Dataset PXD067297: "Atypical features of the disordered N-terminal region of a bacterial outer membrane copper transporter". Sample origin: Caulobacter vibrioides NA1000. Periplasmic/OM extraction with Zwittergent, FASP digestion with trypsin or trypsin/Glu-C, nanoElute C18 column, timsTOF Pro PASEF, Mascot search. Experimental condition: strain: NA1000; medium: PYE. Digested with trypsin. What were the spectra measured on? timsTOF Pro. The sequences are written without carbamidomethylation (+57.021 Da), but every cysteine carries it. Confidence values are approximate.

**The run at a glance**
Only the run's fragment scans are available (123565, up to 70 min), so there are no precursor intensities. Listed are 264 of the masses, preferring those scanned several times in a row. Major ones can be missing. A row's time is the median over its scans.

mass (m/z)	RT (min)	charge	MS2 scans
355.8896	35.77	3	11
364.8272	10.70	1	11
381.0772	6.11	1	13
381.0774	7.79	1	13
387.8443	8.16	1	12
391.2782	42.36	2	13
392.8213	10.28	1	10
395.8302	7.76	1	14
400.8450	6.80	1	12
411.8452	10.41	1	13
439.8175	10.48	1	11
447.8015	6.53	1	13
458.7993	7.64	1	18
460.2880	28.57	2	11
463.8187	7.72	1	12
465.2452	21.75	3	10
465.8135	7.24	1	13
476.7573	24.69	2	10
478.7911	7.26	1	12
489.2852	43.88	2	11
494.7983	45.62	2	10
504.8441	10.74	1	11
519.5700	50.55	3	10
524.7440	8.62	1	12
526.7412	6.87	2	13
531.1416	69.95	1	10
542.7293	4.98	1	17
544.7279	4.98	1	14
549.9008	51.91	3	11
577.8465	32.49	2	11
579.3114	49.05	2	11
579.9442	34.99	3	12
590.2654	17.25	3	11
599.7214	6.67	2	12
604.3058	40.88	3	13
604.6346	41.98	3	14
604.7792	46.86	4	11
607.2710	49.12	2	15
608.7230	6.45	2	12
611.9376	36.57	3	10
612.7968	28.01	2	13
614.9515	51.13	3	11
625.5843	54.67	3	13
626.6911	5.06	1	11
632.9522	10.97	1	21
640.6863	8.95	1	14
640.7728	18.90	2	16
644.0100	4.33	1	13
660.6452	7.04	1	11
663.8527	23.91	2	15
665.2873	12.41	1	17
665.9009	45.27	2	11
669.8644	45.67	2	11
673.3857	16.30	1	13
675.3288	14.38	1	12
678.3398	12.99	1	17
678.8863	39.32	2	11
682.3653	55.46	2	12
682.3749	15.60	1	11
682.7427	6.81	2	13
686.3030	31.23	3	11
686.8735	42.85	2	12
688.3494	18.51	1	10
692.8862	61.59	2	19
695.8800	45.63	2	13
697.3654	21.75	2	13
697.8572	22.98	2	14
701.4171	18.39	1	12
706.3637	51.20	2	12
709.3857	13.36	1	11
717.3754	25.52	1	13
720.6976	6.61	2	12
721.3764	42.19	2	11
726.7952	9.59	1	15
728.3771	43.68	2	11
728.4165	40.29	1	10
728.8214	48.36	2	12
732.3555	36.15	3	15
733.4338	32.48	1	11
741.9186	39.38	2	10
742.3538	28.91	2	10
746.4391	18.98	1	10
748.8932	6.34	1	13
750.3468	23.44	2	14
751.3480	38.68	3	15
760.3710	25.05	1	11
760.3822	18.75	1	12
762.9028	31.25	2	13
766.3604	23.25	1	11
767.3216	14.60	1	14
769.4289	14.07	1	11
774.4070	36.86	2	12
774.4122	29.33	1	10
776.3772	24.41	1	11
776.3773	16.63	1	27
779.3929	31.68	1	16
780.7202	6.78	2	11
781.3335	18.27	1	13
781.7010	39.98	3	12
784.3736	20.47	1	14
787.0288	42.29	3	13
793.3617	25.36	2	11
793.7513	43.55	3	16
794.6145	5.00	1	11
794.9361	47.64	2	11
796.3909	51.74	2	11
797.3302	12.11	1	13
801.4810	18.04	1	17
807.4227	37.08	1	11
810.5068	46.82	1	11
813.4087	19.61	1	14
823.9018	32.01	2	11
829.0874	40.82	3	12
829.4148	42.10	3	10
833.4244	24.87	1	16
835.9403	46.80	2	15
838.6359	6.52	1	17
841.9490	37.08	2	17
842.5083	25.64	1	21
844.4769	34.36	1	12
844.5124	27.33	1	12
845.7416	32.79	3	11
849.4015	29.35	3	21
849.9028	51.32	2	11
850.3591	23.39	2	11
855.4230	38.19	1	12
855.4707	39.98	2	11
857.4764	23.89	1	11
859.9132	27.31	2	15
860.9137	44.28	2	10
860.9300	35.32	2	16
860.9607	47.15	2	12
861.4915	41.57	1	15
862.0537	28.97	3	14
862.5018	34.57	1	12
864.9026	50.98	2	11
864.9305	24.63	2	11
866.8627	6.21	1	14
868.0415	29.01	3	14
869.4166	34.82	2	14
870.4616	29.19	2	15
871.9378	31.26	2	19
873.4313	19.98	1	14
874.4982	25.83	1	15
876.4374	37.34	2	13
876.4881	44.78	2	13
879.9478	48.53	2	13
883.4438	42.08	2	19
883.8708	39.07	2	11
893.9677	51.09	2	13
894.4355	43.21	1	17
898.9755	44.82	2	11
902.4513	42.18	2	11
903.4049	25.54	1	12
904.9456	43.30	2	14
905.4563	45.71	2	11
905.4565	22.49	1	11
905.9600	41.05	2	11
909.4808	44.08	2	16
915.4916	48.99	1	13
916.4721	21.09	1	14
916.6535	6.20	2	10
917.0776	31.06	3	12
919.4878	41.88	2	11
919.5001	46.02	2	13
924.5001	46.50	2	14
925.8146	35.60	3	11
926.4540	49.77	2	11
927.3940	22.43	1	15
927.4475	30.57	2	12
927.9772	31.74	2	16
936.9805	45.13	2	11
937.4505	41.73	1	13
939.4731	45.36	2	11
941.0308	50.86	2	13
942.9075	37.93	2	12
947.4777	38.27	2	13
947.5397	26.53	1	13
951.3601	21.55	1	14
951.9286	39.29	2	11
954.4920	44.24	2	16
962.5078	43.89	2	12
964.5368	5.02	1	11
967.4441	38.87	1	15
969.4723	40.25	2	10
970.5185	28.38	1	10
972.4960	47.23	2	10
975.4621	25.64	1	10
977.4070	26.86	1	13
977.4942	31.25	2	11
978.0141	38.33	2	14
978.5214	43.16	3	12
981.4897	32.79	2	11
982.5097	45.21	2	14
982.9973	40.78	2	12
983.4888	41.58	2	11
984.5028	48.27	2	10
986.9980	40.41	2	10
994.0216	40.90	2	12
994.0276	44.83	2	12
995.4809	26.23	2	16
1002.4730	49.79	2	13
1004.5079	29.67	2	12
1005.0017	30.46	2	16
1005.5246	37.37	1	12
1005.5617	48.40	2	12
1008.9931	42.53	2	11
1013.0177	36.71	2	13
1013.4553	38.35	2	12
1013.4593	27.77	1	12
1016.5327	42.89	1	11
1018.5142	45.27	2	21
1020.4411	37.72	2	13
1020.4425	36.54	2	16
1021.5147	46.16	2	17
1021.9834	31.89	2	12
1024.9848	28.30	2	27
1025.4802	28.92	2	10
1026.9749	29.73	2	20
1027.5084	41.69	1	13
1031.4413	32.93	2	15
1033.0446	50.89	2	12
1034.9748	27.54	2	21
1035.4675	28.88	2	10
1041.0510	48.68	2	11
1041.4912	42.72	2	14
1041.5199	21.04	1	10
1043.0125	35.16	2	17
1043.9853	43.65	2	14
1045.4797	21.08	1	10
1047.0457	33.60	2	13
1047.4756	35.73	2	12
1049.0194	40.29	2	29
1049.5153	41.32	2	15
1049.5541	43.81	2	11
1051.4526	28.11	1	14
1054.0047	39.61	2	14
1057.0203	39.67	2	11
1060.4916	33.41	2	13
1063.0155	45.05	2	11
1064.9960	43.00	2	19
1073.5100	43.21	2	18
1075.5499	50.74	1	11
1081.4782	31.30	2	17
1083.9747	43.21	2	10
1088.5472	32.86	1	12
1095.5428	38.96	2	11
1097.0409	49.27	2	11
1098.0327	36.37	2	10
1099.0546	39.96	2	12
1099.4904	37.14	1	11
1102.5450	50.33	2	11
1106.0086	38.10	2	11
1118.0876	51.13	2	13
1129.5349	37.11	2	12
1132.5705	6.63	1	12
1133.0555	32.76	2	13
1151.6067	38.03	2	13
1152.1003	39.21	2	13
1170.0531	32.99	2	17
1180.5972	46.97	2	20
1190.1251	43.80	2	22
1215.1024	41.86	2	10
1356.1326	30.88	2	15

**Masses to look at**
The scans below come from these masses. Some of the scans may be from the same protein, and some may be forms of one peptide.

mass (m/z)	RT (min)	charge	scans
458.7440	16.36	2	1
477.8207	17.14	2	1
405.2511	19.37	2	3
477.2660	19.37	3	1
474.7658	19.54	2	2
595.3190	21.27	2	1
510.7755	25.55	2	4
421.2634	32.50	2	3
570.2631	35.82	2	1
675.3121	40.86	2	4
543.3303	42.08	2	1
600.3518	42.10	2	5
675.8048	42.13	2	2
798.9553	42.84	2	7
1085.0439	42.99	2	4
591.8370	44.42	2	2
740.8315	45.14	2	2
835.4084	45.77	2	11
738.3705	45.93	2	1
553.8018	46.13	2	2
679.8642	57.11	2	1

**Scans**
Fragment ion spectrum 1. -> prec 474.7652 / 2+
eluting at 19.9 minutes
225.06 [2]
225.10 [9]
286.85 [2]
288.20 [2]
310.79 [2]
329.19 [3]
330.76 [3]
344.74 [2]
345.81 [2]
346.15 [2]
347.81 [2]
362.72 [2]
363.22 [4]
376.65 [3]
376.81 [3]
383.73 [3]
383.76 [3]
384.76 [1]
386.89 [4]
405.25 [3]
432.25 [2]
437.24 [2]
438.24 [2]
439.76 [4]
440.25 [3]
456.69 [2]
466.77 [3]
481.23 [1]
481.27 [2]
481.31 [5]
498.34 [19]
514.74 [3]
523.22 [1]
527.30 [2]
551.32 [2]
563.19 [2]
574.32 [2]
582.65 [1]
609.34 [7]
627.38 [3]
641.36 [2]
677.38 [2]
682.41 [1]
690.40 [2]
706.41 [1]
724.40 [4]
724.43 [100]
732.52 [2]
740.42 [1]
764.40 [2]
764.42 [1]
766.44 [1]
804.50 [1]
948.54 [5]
Candidates:
1. SHPEPLIR | 95%
Protein: Protease HtpX homolog (htpX, B8H051)
Annotation: b2 (225.10) | y2 (288.20) | y6^2 (362.72) | PEPL internal (437.24) | y4-NH3 (481.31) | y4 (498.34) | y5 (627.38) | y6-H2O (706.41) | y6 (724.43)

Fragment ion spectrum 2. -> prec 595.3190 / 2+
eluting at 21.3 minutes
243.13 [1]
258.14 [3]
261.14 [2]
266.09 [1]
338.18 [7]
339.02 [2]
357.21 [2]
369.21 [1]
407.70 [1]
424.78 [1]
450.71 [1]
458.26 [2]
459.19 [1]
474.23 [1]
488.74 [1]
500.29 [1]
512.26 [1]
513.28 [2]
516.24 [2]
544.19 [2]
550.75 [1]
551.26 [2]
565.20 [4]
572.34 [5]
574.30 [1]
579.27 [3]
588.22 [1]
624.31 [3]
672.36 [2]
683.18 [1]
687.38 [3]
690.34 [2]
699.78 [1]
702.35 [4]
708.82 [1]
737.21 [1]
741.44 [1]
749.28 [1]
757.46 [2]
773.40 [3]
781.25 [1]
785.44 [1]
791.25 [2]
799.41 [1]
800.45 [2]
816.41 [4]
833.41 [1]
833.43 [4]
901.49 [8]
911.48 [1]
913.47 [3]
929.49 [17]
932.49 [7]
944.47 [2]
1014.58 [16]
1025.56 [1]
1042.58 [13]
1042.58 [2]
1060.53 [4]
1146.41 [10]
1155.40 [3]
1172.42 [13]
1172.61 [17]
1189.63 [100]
Candidates:
1. LSGVSGWLSGAR | 25%
2. ISGVSGWLSGAR | 25%
Protein: histidine kinase (CCNA_01846, A0A0H3C988), if the peptide is right
Annotation (top candidate): b3 (258.14) | b4 (357.21) | y6-NH3 (672.36) | y8-NH3 (816.41) | y8 (833.43) | y9 (932.49) | b10 (944.47) | p (1189.63)

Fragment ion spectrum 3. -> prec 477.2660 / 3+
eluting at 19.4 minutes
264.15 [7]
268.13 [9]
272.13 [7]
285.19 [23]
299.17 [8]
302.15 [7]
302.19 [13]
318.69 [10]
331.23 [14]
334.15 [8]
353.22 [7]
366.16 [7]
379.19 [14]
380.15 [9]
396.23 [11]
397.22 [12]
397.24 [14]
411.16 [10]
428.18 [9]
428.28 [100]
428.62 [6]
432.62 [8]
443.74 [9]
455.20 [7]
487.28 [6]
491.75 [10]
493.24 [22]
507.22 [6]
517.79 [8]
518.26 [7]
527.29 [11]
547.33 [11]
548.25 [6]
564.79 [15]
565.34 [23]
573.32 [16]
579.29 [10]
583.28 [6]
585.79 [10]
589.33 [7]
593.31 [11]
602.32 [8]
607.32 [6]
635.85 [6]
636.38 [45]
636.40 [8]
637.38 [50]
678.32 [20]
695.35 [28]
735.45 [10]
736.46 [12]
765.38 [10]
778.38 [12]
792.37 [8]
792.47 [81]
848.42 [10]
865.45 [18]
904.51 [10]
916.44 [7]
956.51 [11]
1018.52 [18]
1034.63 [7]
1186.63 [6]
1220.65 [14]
Candidates:
1. PIGQNQGVAHPLAK | 99%
Protein: Acyl-CoA dehydrogenase (CCNA_02413, A0A0H3CC12)
Annotation: y6^2 (318.69) | y3 (331.23) | b4-NH3 (379.19) | b4 (396.23) | y4 (428.28) | b5-NH3 (493.24) | y10^2 (517.79) | y5 (565.34) | y11-NH3^2 (573.32) | y6 (636.38) | b7-NH3 (678.32) | b7 (695.35) | y7 (735.45) | y8 (792.47) | b9-NH3 (848.42) | b9 (865.45)

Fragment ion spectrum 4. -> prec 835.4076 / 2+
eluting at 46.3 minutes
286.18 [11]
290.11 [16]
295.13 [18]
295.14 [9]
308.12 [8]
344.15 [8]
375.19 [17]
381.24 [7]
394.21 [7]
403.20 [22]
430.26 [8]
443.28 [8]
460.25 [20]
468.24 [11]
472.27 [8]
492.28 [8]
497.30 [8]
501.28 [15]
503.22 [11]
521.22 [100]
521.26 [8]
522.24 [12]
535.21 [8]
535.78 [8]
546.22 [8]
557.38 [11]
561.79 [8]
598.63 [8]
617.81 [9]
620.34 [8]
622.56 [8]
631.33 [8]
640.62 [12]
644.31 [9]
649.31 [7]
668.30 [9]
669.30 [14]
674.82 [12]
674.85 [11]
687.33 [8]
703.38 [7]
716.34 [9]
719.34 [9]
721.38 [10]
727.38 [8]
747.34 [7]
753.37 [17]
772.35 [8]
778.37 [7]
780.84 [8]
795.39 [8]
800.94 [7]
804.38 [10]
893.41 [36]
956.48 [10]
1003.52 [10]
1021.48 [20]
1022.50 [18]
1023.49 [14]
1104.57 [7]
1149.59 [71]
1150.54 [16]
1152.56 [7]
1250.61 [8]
Candidates:
1. GYSLVEKPGAFPEFE | 99%
Protein: Small ribosomal subunit protein uS8 (rpsH, B8H4E8)
Annotation: b3-H2O (290.11) | y2 (295.13) | b3 (308.12) | b4-H2O (403.20) | y4-H2O (503.22) | y4 (521.22) | b6 (649.31) | y5 (668.30) | b14-NH3^2 (753.37) | y8 (893.41) | y9 (1021.48) | b11 (1149.59) | y10 (1150.54)

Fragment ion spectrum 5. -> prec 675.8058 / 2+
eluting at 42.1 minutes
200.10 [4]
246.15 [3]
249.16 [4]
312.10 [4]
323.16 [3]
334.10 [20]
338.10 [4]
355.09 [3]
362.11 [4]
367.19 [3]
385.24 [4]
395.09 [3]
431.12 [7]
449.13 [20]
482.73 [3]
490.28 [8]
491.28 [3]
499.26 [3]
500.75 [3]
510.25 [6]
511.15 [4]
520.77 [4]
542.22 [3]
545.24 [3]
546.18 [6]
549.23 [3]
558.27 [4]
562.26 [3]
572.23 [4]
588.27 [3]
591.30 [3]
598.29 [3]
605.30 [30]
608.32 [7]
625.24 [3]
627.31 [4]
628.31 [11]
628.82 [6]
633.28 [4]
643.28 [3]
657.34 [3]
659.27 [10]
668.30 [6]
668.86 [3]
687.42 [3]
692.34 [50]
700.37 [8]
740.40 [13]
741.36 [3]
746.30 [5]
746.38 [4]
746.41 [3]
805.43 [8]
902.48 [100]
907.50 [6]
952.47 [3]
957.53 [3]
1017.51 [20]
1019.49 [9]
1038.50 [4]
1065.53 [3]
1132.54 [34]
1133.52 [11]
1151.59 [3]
Candidates:
1. SMN[Deamidated]DPLSDMIAR | 99%
Protein: Small ribosomal subunit protein uS8 (rpsH, B8H4E8)
Annotation: y2 (246.15) | b3 (334.10) | b4-H2O (431.12) | b4 (449.13) | y4 (490.28) | y9-NH3^2 (500.75) | b5 (546.18) | y5-NH3 (588.27) | y5 (605.30) | b6 (659.27) | y6 (692.34) | b7 (746.30) | y7 (805.43) | y8 (902.48) | y9 (1017.51) | y10 (1132.54)

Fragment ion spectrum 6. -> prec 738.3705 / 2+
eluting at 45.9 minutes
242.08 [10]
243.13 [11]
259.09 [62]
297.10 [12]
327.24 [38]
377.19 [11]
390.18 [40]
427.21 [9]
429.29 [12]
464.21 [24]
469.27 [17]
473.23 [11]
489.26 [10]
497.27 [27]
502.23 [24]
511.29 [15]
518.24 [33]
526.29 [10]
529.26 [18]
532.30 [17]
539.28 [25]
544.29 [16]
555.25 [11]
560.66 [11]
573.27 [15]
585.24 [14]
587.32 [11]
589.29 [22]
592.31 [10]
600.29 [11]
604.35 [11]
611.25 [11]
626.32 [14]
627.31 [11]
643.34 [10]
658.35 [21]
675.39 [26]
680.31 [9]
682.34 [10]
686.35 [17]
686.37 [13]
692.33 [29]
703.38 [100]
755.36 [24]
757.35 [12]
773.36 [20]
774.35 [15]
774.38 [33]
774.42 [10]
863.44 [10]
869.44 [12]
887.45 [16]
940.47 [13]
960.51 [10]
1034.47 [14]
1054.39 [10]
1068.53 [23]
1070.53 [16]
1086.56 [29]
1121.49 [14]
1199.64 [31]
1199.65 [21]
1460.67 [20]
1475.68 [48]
Candidates:
1. AIGLSNFPSAQLEE | 99%
Protein: 2,5-diketo-D-gluconic acid reductase (CCNA_03541, A0A0H3CDD0)
Annotation: y2-H2O (259.09) | y3 (390.18) | PSAQL internal (497.27) | y4 (518.24) | b6-NH3 (539.28) | y5 (589.29) | b7-NH3 (686.35) | b7 (703.38) | y7-H2O (755.36) | y7 (773.36) | b9-H2O (869.44) | b9 (887.45) | b10-H2O (940.47) | y9 (1034.47) | b11-H2O (1068.53) | b11 (1086.56) | y10 (1121.49) | b12 (1199.64)

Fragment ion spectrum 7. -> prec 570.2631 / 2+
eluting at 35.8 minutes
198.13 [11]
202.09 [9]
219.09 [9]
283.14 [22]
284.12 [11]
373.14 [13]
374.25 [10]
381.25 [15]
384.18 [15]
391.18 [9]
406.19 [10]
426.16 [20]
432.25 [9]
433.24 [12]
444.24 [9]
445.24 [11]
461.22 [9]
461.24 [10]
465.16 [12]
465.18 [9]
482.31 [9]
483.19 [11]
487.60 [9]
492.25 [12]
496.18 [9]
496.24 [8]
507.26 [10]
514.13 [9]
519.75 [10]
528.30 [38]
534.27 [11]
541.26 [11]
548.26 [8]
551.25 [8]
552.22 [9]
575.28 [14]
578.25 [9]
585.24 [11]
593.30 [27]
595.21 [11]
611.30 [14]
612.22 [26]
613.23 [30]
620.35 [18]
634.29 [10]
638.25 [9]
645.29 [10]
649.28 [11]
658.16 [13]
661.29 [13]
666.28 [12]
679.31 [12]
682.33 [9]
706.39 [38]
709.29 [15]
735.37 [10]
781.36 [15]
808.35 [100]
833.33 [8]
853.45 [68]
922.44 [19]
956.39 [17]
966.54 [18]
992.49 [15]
Candidates:
1. YFDGEPVIAE | 98%
Protein: Small ribosomal subunit protein uS8 (rpsH, B8H4E8)
Annotation: y2 (219.09) | a2 (283.14) | b4-H2O (465.18) | b4 (483.19) | y5 (528.30) | b5 (612.22) | b6 (709.29) | b7 (808.35) | b9 (992.49)

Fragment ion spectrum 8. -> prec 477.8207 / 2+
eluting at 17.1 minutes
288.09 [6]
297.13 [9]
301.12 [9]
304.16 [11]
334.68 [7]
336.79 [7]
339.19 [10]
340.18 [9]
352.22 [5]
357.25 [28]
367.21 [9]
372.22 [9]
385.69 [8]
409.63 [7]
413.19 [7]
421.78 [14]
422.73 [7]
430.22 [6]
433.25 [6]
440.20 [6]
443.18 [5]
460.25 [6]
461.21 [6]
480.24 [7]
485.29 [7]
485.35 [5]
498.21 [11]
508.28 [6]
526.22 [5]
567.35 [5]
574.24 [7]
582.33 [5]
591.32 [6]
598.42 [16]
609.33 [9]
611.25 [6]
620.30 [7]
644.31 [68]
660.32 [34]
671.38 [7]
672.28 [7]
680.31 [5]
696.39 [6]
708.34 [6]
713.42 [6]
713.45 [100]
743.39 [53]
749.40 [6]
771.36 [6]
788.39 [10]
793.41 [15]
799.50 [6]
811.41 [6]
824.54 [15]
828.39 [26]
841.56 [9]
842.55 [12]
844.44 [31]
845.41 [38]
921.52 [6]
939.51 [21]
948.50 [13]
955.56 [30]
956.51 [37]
Candidates:
1. IKDLKPIK | 98%
Protein: Small ribosomal subunit protein uS8 (rpsH, B8H4E8)
Annotation: b3-NH3 (340.18) | y3 (357.25) | y4 (485.35) | y5 (598.42) | y6 (713.45) | y7-NH3 (824.54) | y7 (841.56)

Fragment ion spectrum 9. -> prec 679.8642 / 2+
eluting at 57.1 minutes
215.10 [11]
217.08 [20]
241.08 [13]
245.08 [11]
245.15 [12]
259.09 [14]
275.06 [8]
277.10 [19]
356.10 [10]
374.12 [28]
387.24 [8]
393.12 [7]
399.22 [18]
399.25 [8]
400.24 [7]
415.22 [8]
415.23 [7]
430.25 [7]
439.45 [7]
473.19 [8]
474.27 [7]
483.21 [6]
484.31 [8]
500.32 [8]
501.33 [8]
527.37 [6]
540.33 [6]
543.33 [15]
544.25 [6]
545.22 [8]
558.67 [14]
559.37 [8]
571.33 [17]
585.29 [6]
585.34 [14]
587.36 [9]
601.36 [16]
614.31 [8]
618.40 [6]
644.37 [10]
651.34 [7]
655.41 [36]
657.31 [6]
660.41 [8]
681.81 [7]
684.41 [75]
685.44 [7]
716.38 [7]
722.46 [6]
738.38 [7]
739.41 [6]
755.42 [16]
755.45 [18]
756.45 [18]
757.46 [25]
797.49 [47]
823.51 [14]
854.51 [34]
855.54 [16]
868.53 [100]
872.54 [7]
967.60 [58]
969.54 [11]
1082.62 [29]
Candidates:
1. LPIGFGVLAVDEE | 99%
Protein: 6,7-dimethyl-8-ribityllumazine synthase 2 (ribH2, Q9A8J4)
Annotation: VD internal (215.10) | y2-H2O (259.09) | y2 (277.10) | y3-H2O (374.12) | LAVD internal (399.22) | PIGF internal (415.23) | y4-H2O (473.19) | PIGFGV internal (571.33) | b6 (585.34) | y6-H2O (657.31) | b7 (684.41) | b8 (797.49) | b9 (868.53) | b10 (967.60) | b11 (1082.62)

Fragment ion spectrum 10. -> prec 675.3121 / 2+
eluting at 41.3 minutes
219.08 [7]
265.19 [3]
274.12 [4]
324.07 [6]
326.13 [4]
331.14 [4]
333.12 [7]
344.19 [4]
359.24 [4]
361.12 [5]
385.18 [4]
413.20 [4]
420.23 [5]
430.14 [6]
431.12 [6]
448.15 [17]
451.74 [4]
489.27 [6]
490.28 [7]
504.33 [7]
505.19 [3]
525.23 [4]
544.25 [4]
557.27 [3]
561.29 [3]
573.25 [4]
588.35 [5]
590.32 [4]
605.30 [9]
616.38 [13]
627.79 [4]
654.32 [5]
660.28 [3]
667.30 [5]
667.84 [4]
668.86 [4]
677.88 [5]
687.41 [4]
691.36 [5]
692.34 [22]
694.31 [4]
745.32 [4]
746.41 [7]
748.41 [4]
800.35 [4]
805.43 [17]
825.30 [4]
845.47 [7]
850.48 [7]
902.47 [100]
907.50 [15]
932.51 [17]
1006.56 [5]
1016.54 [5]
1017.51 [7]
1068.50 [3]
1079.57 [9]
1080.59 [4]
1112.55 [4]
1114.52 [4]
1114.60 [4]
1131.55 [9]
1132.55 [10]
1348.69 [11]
Relative to scan 5, this peptide measures about 0.99 Da lighter. Recurring here: that scan's y4, y5, y6, y7, y8 and y9. Shifted by that mass: that scan's b3 to 333.12, b4 to 448.15, b7 to 745.32, y10 to 1131.55.
Candidates:
1. SMNDPLSDMIAR | 99%
Protein: Small ribosomal subunit protein uS8 (rpsH, B8H4E8)
Annotation: b2 (219.08) | b3 (333.12) | y3 (359.24) | MND internal (361.12) | b4-H2O (430.14) | b4-NH3 (431.12) | b4 (448.15) | y8^2 (451.74) | y4 (490.28) | y10-H2O^2 (557.27) | y5 (605.30) | y6 (692.34) | b7 (745.32) | y7 (805.43) | y8 (902.47) | y9 (1017.51) | y10-NH3 (1114.52) | y10 (1131.55) | y10+i (1132.55)

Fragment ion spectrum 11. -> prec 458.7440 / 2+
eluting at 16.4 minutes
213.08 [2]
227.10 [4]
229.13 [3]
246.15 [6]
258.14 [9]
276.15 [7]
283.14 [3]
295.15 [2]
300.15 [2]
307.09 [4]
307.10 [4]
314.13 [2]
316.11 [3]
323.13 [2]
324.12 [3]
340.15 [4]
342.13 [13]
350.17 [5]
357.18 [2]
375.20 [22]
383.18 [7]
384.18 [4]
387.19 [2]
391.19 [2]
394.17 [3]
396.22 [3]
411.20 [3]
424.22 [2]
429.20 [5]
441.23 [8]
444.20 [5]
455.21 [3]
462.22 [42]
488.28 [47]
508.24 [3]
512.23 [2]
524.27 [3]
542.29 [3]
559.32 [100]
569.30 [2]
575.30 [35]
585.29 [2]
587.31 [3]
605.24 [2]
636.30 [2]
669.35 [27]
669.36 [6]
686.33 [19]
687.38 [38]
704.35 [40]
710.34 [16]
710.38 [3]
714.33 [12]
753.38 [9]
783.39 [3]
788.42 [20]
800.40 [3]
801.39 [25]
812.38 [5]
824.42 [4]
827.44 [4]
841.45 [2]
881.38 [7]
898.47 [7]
Candidates:
1. GATQAIEAR | 99%
Protein: 6,7-dimethyl-8-ribityllumazine synthase 2 (ribH2, Q9A8J4)
Annotation: y2-NH3 (229.13) | y2 (246.15) | y3-H2O (357.18) | y3 (375.20) | b5-H2O (411.20) | y4 (488.28) | b6 (542.29) | y5 (559.32) | y6-H2O (669.36) | y6 (687.38) | y7 (788.42) | y8-H2O (841.45)

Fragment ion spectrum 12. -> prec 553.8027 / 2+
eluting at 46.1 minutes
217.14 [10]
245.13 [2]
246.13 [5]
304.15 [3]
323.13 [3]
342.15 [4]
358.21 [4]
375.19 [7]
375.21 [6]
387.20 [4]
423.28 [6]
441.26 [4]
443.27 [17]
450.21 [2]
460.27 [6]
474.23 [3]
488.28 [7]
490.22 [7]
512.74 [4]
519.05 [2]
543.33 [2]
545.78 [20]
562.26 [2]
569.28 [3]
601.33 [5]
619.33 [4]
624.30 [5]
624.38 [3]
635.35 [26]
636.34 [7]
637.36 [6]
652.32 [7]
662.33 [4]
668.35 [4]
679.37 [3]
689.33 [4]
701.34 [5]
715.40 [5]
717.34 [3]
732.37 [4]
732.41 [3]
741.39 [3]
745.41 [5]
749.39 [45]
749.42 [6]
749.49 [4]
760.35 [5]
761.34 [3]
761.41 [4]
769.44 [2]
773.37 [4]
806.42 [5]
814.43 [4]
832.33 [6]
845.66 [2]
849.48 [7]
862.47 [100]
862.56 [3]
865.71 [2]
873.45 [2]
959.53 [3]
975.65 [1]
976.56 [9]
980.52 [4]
Candidates:
1. MILNFIAER | 99%
Protein: Acyl-CoA dehydrogenase (CCNA_02413, A0A0H3CC12)
Annotation: a2 (217.14) | b2 (245.13) | b3 (358.21) | y3 (375.19) | y4 (488.28) | b5 (619.33) | y5 (635.35) | b6-NH3 (715.40) | y6-NH3 (732.37) | b6 (732.41) | y6 (749.39) | y7 (862.47)

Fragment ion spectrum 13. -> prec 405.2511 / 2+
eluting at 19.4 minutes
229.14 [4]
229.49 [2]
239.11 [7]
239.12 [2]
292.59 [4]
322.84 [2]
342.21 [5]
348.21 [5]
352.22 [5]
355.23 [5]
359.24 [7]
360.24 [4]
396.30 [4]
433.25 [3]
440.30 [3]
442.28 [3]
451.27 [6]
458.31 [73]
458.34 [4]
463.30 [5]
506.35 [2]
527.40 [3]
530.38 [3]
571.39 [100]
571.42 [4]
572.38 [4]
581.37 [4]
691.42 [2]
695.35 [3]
Candidates:
1. THIVLAR | 90%
Protein: Phosphohydrolase, MutT/nudix family protein (CCNA_03765, A0A0H3CE93)
Annotation: b2 (239.11) | y3-NH3 (342.21) | y3 (359.24) | b4-H2O (433.25) | b4 (451.27) | y4 (458.31) | HIVL internal (463.30) | y5 (571.39) | y6-NH3 (691.42)

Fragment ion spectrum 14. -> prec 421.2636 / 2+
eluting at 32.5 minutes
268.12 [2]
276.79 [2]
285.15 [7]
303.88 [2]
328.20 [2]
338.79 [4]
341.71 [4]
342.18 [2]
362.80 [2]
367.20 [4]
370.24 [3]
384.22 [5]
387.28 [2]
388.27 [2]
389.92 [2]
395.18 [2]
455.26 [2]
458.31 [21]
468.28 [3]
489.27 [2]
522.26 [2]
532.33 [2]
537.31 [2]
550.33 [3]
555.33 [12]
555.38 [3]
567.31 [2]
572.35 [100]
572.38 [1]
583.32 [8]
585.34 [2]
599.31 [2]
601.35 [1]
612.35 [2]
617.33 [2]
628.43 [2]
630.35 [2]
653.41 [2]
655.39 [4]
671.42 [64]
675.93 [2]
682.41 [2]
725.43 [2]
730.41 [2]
Candidates:
1. GLVNAVLR | 99%
Protein: 16S rRNA m5C methyltransferase RsmB (rsmB, A0A0H3C582)
Annotation: b4-NH3 (367.20) | y3-NH3 (370.24) | b4 (384.22) | y3 (387.28) | b5 (455.26) | y4 (458.31) | b6-NH3 (537.31) | y5-NH3 (555.33) | y5 (572.35) | y6 (671.42)

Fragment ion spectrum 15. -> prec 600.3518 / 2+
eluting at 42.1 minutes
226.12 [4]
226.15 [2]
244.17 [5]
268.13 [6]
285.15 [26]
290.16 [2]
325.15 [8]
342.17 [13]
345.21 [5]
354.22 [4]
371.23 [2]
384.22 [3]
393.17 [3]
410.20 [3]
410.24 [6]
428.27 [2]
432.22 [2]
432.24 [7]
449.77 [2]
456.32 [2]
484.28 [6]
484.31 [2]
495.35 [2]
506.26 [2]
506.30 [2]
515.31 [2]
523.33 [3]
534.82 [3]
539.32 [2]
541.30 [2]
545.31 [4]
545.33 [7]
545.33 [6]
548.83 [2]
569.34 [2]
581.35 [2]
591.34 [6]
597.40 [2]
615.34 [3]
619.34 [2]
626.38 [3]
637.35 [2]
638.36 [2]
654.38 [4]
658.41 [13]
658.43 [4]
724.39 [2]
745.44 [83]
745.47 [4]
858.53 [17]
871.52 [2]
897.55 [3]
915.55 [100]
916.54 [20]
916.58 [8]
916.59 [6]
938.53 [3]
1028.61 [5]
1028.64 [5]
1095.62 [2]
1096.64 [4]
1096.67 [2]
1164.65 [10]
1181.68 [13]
Candidates:
1. NGLGISILSTPK | 99%
Protein: Small ribosomal subunit protein uS8 (rpsH, B8H4E8)
Annotation: y2 (244.17) | b3-NH3 (268.13) | b3 (285.15) | b4-NH3 (325.15) | b4 (342.17) | y3 (345.21) | LGIS internal (371.23) | y4 (432.24) | y9-NH3^2 (449.77) | y10-NH3^2 (506.30) | y11-NH3^2 (534.82) | y5 (545.33) | p-H2O^2 (591.34) | b7-H2O (637.35) | b7-NH3 (638.36) | y6 (658.41) | y7 (745.44) | y8 (858.53) | y9-H2O (897.55) | y9 (915.55) | b10-H2O (938.53) | y10 (1028.64)

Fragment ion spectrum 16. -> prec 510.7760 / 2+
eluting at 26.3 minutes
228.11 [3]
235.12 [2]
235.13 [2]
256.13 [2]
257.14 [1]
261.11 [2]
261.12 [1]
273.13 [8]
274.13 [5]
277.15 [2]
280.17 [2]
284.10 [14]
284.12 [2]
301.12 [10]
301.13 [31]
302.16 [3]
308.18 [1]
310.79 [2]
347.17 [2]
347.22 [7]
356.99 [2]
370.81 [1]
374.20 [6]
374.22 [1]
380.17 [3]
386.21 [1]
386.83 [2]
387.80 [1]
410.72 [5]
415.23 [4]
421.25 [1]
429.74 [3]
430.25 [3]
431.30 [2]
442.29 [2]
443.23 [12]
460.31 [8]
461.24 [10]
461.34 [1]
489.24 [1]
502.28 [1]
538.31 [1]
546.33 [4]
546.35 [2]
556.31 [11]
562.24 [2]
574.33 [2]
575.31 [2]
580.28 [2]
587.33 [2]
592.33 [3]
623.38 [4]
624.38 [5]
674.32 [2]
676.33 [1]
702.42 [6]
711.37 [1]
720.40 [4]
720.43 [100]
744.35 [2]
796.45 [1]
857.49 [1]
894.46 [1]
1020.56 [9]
Candidates:
1. YHPYLSLK | 99%
Protein: 2,5-diketo-D-gluconic acid reductase (CCNA_03541, A0A0H3CDD0)
Annotation: HP internal (235.12) | a2 (273.13) | YL internal (277.15) | b2 (301.13) | y3 (347.22) | PYL internal (374.20) | b3-H2O (380.17) | y4 (460.31) | PYLS internal (461.24) | y5 (623.38) | b5 (674.32) | y6-H2O (702.42) | y6 (720.43) | y7 (857.49)

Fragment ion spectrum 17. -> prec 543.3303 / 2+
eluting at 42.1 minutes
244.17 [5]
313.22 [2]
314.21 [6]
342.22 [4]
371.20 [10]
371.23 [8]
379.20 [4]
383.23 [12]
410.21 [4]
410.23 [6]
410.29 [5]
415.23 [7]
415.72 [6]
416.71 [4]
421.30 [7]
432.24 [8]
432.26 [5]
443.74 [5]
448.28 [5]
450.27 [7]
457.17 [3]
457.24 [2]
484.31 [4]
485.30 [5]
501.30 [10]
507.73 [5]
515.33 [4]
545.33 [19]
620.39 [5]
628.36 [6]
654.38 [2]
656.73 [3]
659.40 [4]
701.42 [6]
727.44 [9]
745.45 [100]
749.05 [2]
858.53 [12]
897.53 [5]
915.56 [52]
Relative to scan 15, the neutral mass is about 114.04 Da lighter. Shared peaks include scan 15's y2, y4, y5, y7, y8 and y9.
Candidates:
1. GLGISILSTPK | 99%
Protein: Small ribosomal subunit protein uS8 (rpsH, B8H4E8)
Annotation: y2 (244.17) | LGIS internal (371.23) | y4 (432.24) | y5 (545.33) | y7-H2O (727.44) | y7 (745.45) | y8 (858.53) | y9-H2O (897.53) | y9 (915.56)

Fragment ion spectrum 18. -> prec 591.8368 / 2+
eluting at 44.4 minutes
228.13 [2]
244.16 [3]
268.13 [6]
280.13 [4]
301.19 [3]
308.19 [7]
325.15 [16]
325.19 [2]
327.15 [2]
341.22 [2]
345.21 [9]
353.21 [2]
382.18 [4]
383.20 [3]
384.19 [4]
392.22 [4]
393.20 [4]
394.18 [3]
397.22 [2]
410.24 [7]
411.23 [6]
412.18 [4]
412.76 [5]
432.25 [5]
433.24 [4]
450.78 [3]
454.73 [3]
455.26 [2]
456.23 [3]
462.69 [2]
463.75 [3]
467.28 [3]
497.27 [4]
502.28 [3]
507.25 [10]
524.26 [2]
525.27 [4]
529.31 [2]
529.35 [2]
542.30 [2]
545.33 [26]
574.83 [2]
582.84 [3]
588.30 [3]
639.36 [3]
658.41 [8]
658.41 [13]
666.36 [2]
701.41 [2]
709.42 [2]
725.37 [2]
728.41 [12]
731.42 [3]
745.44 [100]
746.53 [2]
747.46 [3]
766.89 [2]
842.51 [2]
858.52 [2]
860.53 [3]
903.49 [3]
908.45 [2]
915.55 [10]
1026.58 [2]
Relative to scan 15, this peptide measures about 17.03 Da lighter. Recurring here: scan 15's y2, y3, y4, y5, y6, y7, y8 and y9. Shifted by that mass: scan 15's b3 to 268.13, b4 to 325.15.
Candidates:
1. N[Ammonia-loss]GLGISILSTPK | 70%
Protein: Small ribosomal subunit protein uS8 (rpsH, B8H4E8), if the peptide is right
Annotation: GLG internal (228.13) | y2 (244.16) | b3 (268.13) | b4 (325.15) | y3 (345.21) | y4 (432.25) | a6 (497.27) | b6-H2O (507.25) | b6 (525.27) | y5 (545.33) | p-H2O^2 (582.84) | y6 (658.41) | y7-NH3 (728.41) | y7 (745.44) | y8 (858.52) | y9 (915.55)

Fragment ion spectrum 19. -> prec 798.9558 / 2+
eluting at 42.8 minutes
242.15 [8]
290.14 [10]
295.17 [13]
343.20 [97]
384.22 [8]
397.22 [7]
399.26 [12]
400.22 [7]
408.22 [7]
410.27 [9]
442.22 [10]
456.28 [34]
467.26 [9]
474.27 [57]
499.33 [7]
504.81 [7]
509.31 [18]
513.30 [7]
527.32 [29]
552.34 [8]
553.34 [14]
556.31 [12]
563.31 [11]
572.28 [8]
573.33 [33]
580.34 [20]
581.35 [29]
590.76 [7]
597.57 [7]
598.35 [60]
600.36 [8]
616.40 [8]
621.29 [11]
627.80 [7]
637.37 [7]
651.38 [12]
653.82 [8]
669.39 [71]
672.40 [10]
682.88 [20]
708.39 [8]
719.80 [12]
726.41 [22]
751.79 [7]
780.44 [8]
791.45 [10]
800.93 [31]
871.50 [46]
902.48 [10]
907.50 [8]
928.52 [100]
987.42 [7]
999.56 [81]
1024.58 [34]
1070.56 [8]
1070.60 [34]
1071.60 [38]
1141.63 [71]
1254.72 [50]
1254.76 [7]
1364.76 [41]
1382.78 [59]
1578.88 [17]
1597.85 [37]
Candidates:
1. TLQLAAAGAQVVALDR | 99%
Protein: 16S rRNA m5C methyltransferase RsmB (rsmB, A0A0H3C582)
Annotation: LQ internal (242.15) | b3 (343.20) | QLAA internal (384.22) | b4 (456.28) | y4 (474.27) | b5-H2O (509.31) | b5 (527.32) | y5-NH3 (556.31) | y5 (573.33) | b6-H2O (580.34) | b6 (598.35) | b7-H2O (651.38) | b7 (669.39) | y6 (672.40) | y14-H2O^2 (682.88) | b8 (726.41) | y8 (871.50) | b10-H2O (907.50) | y9 (928.52) | y10 (999.56) | b11 (1024.58) | y11 (1070.60) | y11+i (1071.60) | y12 (1141.63) | y13 (1254.72) | y14-H2O (1364.76) | y14 (1382.78)

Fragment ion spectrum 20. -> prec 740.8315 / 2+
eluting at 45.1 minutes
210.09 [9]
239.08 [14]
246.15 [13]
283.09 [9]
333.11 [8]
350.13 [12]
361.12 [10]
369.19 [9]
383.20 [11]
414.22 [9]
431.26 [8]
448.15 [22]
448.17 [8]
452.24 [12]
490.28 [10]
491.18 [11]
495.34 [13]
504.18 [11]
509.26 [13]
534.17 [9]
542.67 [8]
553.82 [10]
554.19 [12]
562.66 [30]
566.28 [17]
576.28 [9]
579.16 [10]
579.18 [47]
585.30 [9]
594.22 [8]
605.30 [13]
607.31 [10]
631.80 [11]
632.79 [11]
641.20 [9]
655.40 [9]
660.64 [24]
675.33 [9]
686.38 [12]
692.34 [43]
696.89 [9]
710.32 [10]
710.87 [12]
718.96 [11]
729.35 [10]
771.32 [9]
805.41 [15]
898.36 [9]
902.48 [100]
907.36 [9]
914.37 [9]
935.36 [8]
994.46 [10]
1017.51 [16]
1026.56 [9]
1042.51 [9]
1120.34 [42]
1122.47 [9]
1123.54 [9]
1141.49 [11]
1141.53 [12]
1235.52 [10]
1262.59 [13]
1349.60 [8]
Against scan 10, this peptide measures about 131.04 Da heavier. The peaks in common include scan 10's y4, y5, y6, y7, y8 and y9. Moved by the same mass: that scan's b4 to 579.18 (b5 here), y10 to 1262.59 (y11 here).
Candidates:
1. MSMNDPLSDMIAR | 99%
Protein: Small ribosomal subunit protein uS8 (rpsH, B8H4E8)
Annotation: y2 (246.15) | b3 (350.13) | MND internal (361.12) | SMND internal (448.15) | y4 (490.28) | y9^2 (509.26) | y10^2 (566.28) | b5 (579.18) | y5 (605.30) | y11^2 (631.80) | y12^2 (675.33) | y6 (692.34) | b7-H2O (771.32) | y7 (805.41) | y8 (902.48) | y9 (1017.51) | b11 (1235.52) | y11 (1262.59) | y12 (1349.60)

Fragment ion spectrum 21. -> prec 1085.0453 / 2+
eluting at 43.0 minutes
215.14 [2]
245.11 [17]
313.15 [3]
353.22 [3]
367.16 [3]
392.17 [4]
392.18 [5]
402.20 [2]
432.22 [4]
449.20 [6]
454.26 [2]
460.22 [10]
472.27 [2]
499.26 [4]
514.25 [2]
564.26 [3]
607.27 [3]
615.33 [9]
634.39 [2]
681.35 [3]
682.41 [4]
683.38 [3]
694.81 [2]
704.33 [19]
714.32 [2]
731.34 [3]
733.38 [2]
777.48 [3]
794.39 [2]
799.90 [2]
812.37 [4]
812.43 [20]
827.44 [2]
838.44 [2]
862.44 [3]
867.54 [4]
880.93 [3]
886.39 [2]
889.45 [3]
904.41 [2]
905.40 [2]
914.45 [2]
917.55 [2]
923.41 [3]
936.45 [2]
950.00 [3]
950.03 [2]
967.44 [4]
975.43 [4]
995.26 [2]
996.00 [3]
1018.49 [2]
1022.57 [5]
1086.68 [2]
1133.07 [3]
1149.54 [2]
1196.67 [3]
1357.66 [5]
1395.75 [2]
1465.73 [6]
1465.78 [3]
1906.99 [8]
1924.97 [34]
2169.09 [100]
Candidates:
1. RQDVALEPITAAEAPSAGFPE | 99%
Protein: 16S rRNA m5C methyltransferase RsmB (rsmB, A0A0H3C582)
Annotation: y2 (245.11) | PSAG internal (313.15) | y3 (392.18) | y4 (449.20) | b4 (499.26) | y6 (607.27) | b6 (683.38) | y7 (704.33) | b14^2 (733.38) | b7 (812.43) | b18-NH3^2 (880.93) | y9-H2O (886.39) | b18^2 (889.45) | y9 (904.41) | y10 (975.43) | b9 (1022.57) | y14 (1357.66) | b14 (1465.78) | b19-H2O (1906.99) | b19 (1924.97) | p (2169.09)

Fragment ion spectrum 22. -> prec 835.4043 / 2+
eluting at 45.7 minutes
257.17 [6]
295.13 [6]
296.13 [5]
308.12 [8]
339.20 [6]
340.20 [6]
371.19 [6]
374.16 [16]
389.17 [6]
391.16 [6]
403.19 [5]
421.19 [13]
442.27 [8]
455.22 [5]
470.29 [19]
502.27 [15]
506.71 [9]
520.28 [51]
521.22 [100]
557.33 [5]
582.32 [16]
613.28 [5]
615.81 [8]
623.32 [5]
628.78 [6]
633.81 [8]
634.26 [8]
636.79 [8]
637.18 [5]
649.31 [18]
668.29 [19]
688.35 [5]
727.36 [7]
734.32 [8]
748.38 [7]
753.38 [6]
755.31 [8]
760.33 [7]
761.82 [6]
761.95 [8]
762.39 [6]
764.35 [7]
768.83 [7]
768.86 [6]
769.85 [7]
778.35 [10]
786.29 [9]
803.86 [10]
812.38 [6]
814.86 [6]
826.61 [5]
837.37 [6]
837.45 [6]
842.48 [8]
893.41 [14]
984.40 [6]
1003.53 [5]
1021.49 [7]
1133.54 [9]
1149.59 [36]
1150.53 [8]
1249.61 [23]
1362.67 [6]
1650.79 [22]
The same precursor as scan 4. Shared peaks include that scan's b6, b11, y2, y4, y5, y8, y9 and y10.
Candidates:
1. GYSLVEKPGAFPEFE | 99%
Protein: Small ribosomal subunit protein uS8 (rpsH, B8H4E8)
Annotation: y2 (295.13) | b3 (308.12) | b4-H2O (403.19) | LVEK internal (470.29) | b5-H2O (502.27) | b5 (520.28) | y4 (521.22) | b6 (649.31) | y5 (668.29) | b13^2 (688.35) | b14-NH3^2 (753.38) | y7-H2O (778.35) | y8 (893.41) | y9 (1021.49) | b11 (1149.59) | y10 (1150.53) | y11 (1249.61) | y12 (1362.67)

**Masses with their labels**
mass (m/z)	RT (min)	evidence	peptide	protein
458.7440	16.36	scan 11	GATQAIEAR	ribH2
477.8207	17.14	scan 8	IKDLKPIK	rpsH
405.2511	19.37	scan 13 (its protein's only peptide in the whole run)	THIVLAR	Phosphohydrolase, MutT/nudix family protein (A0A0H3CE93) (rests on one peptide)
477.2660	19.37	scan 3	PIGQNQGVAHPLAK	Acyl-CoA dehydrogenase (A0A0H3CC12)
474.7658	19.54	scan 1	SHPEPLIR	htpX
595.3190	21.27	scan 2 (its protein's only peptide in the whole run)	LSGVSGWLSGAR (only a guess)	histidine kinase (A0A0H3C988), if the peptide is right (rests on one peptide)
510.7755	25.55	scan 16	YHPYLSLK	2,5-diketo-D-gluconic acid reductase (A0A0H3CDD0)
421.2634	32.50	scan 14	GLVNAVLR	rsmB
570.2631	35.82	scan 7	YFDGEPVIAE	rpsH
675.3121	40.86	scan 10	SMNDPLSDMIAR	rpsH
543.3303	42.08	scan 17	GLGISILSTPK	rpsH
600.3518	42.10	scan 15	NGLGISILSTPK	rpsH
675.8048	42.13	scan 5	SMN[Deamidated]DPLSDMIAR	rpsH
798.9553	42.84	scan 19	TLQLAAAGAQVVALDR	rsmB
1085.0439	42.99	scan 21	RQDVALEPITAAEAPSAGFPE	rsmB
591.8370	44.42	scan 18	N[Ammonia-loss]GLGISILSTPK (uncertain)	rpsH, if the peptide is right
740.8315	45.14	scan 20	MSMNDPLSDMIAR	rpsH
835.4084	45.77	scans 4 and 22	GYSLVEKPGAFPEFE	rpsH
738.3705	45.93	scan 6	AIGLSNFPSAQLEE	2,5-diketo-D-gluconic acid reductase (A0A0H3CDD0)
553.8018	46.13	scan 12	MILNFIAER	Acyl-CoA dehydrogenase (A0A0H3CC12)
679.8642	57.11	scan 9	LPIGFGVLAVDEE	ribH2

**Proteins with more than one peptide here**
- Scans 3 and 12: 2 peptides of Acyl-CoA dehydrogenase (CCNA_02413, A0A0H3CC12). These scans cover residues 277-290 and 371-379 of its 387 residues.
- Scans 4, 5, 7, 8, 10, 15, 17, 20 and 22: 7 peptides of Small ribosomal subunit protein uS8 (rpsH, B8H4E8). These scans cover residues 1-13, 48-62, 67-76 and 91-110 of its 132 residues. Scan 18 may belong here too.
- Scans 6 and 16: 2 peptides of 2,5-diketo-D-gluconic acid reductase (CCNA_03541, A0A0H3CDD0). These scans cover residues 135-148 and 164-171 of its 279 residues.
- Scans 9 and 11: 2 peptides of 6,7-dimethyl-8-ribityllumazine synthase 2 (ribH2, Q9A8J4). These scans cover residues 26-34 and 105-117 of its 154 residues.
- Scans 14, 19 and 21: 3 peptides of 16S rRNA m5C methyltransferase RsmB (rsmB, A0A0H3C582). These scans cover residues 119-126, 251-266 and 378-398 of its 429 residues.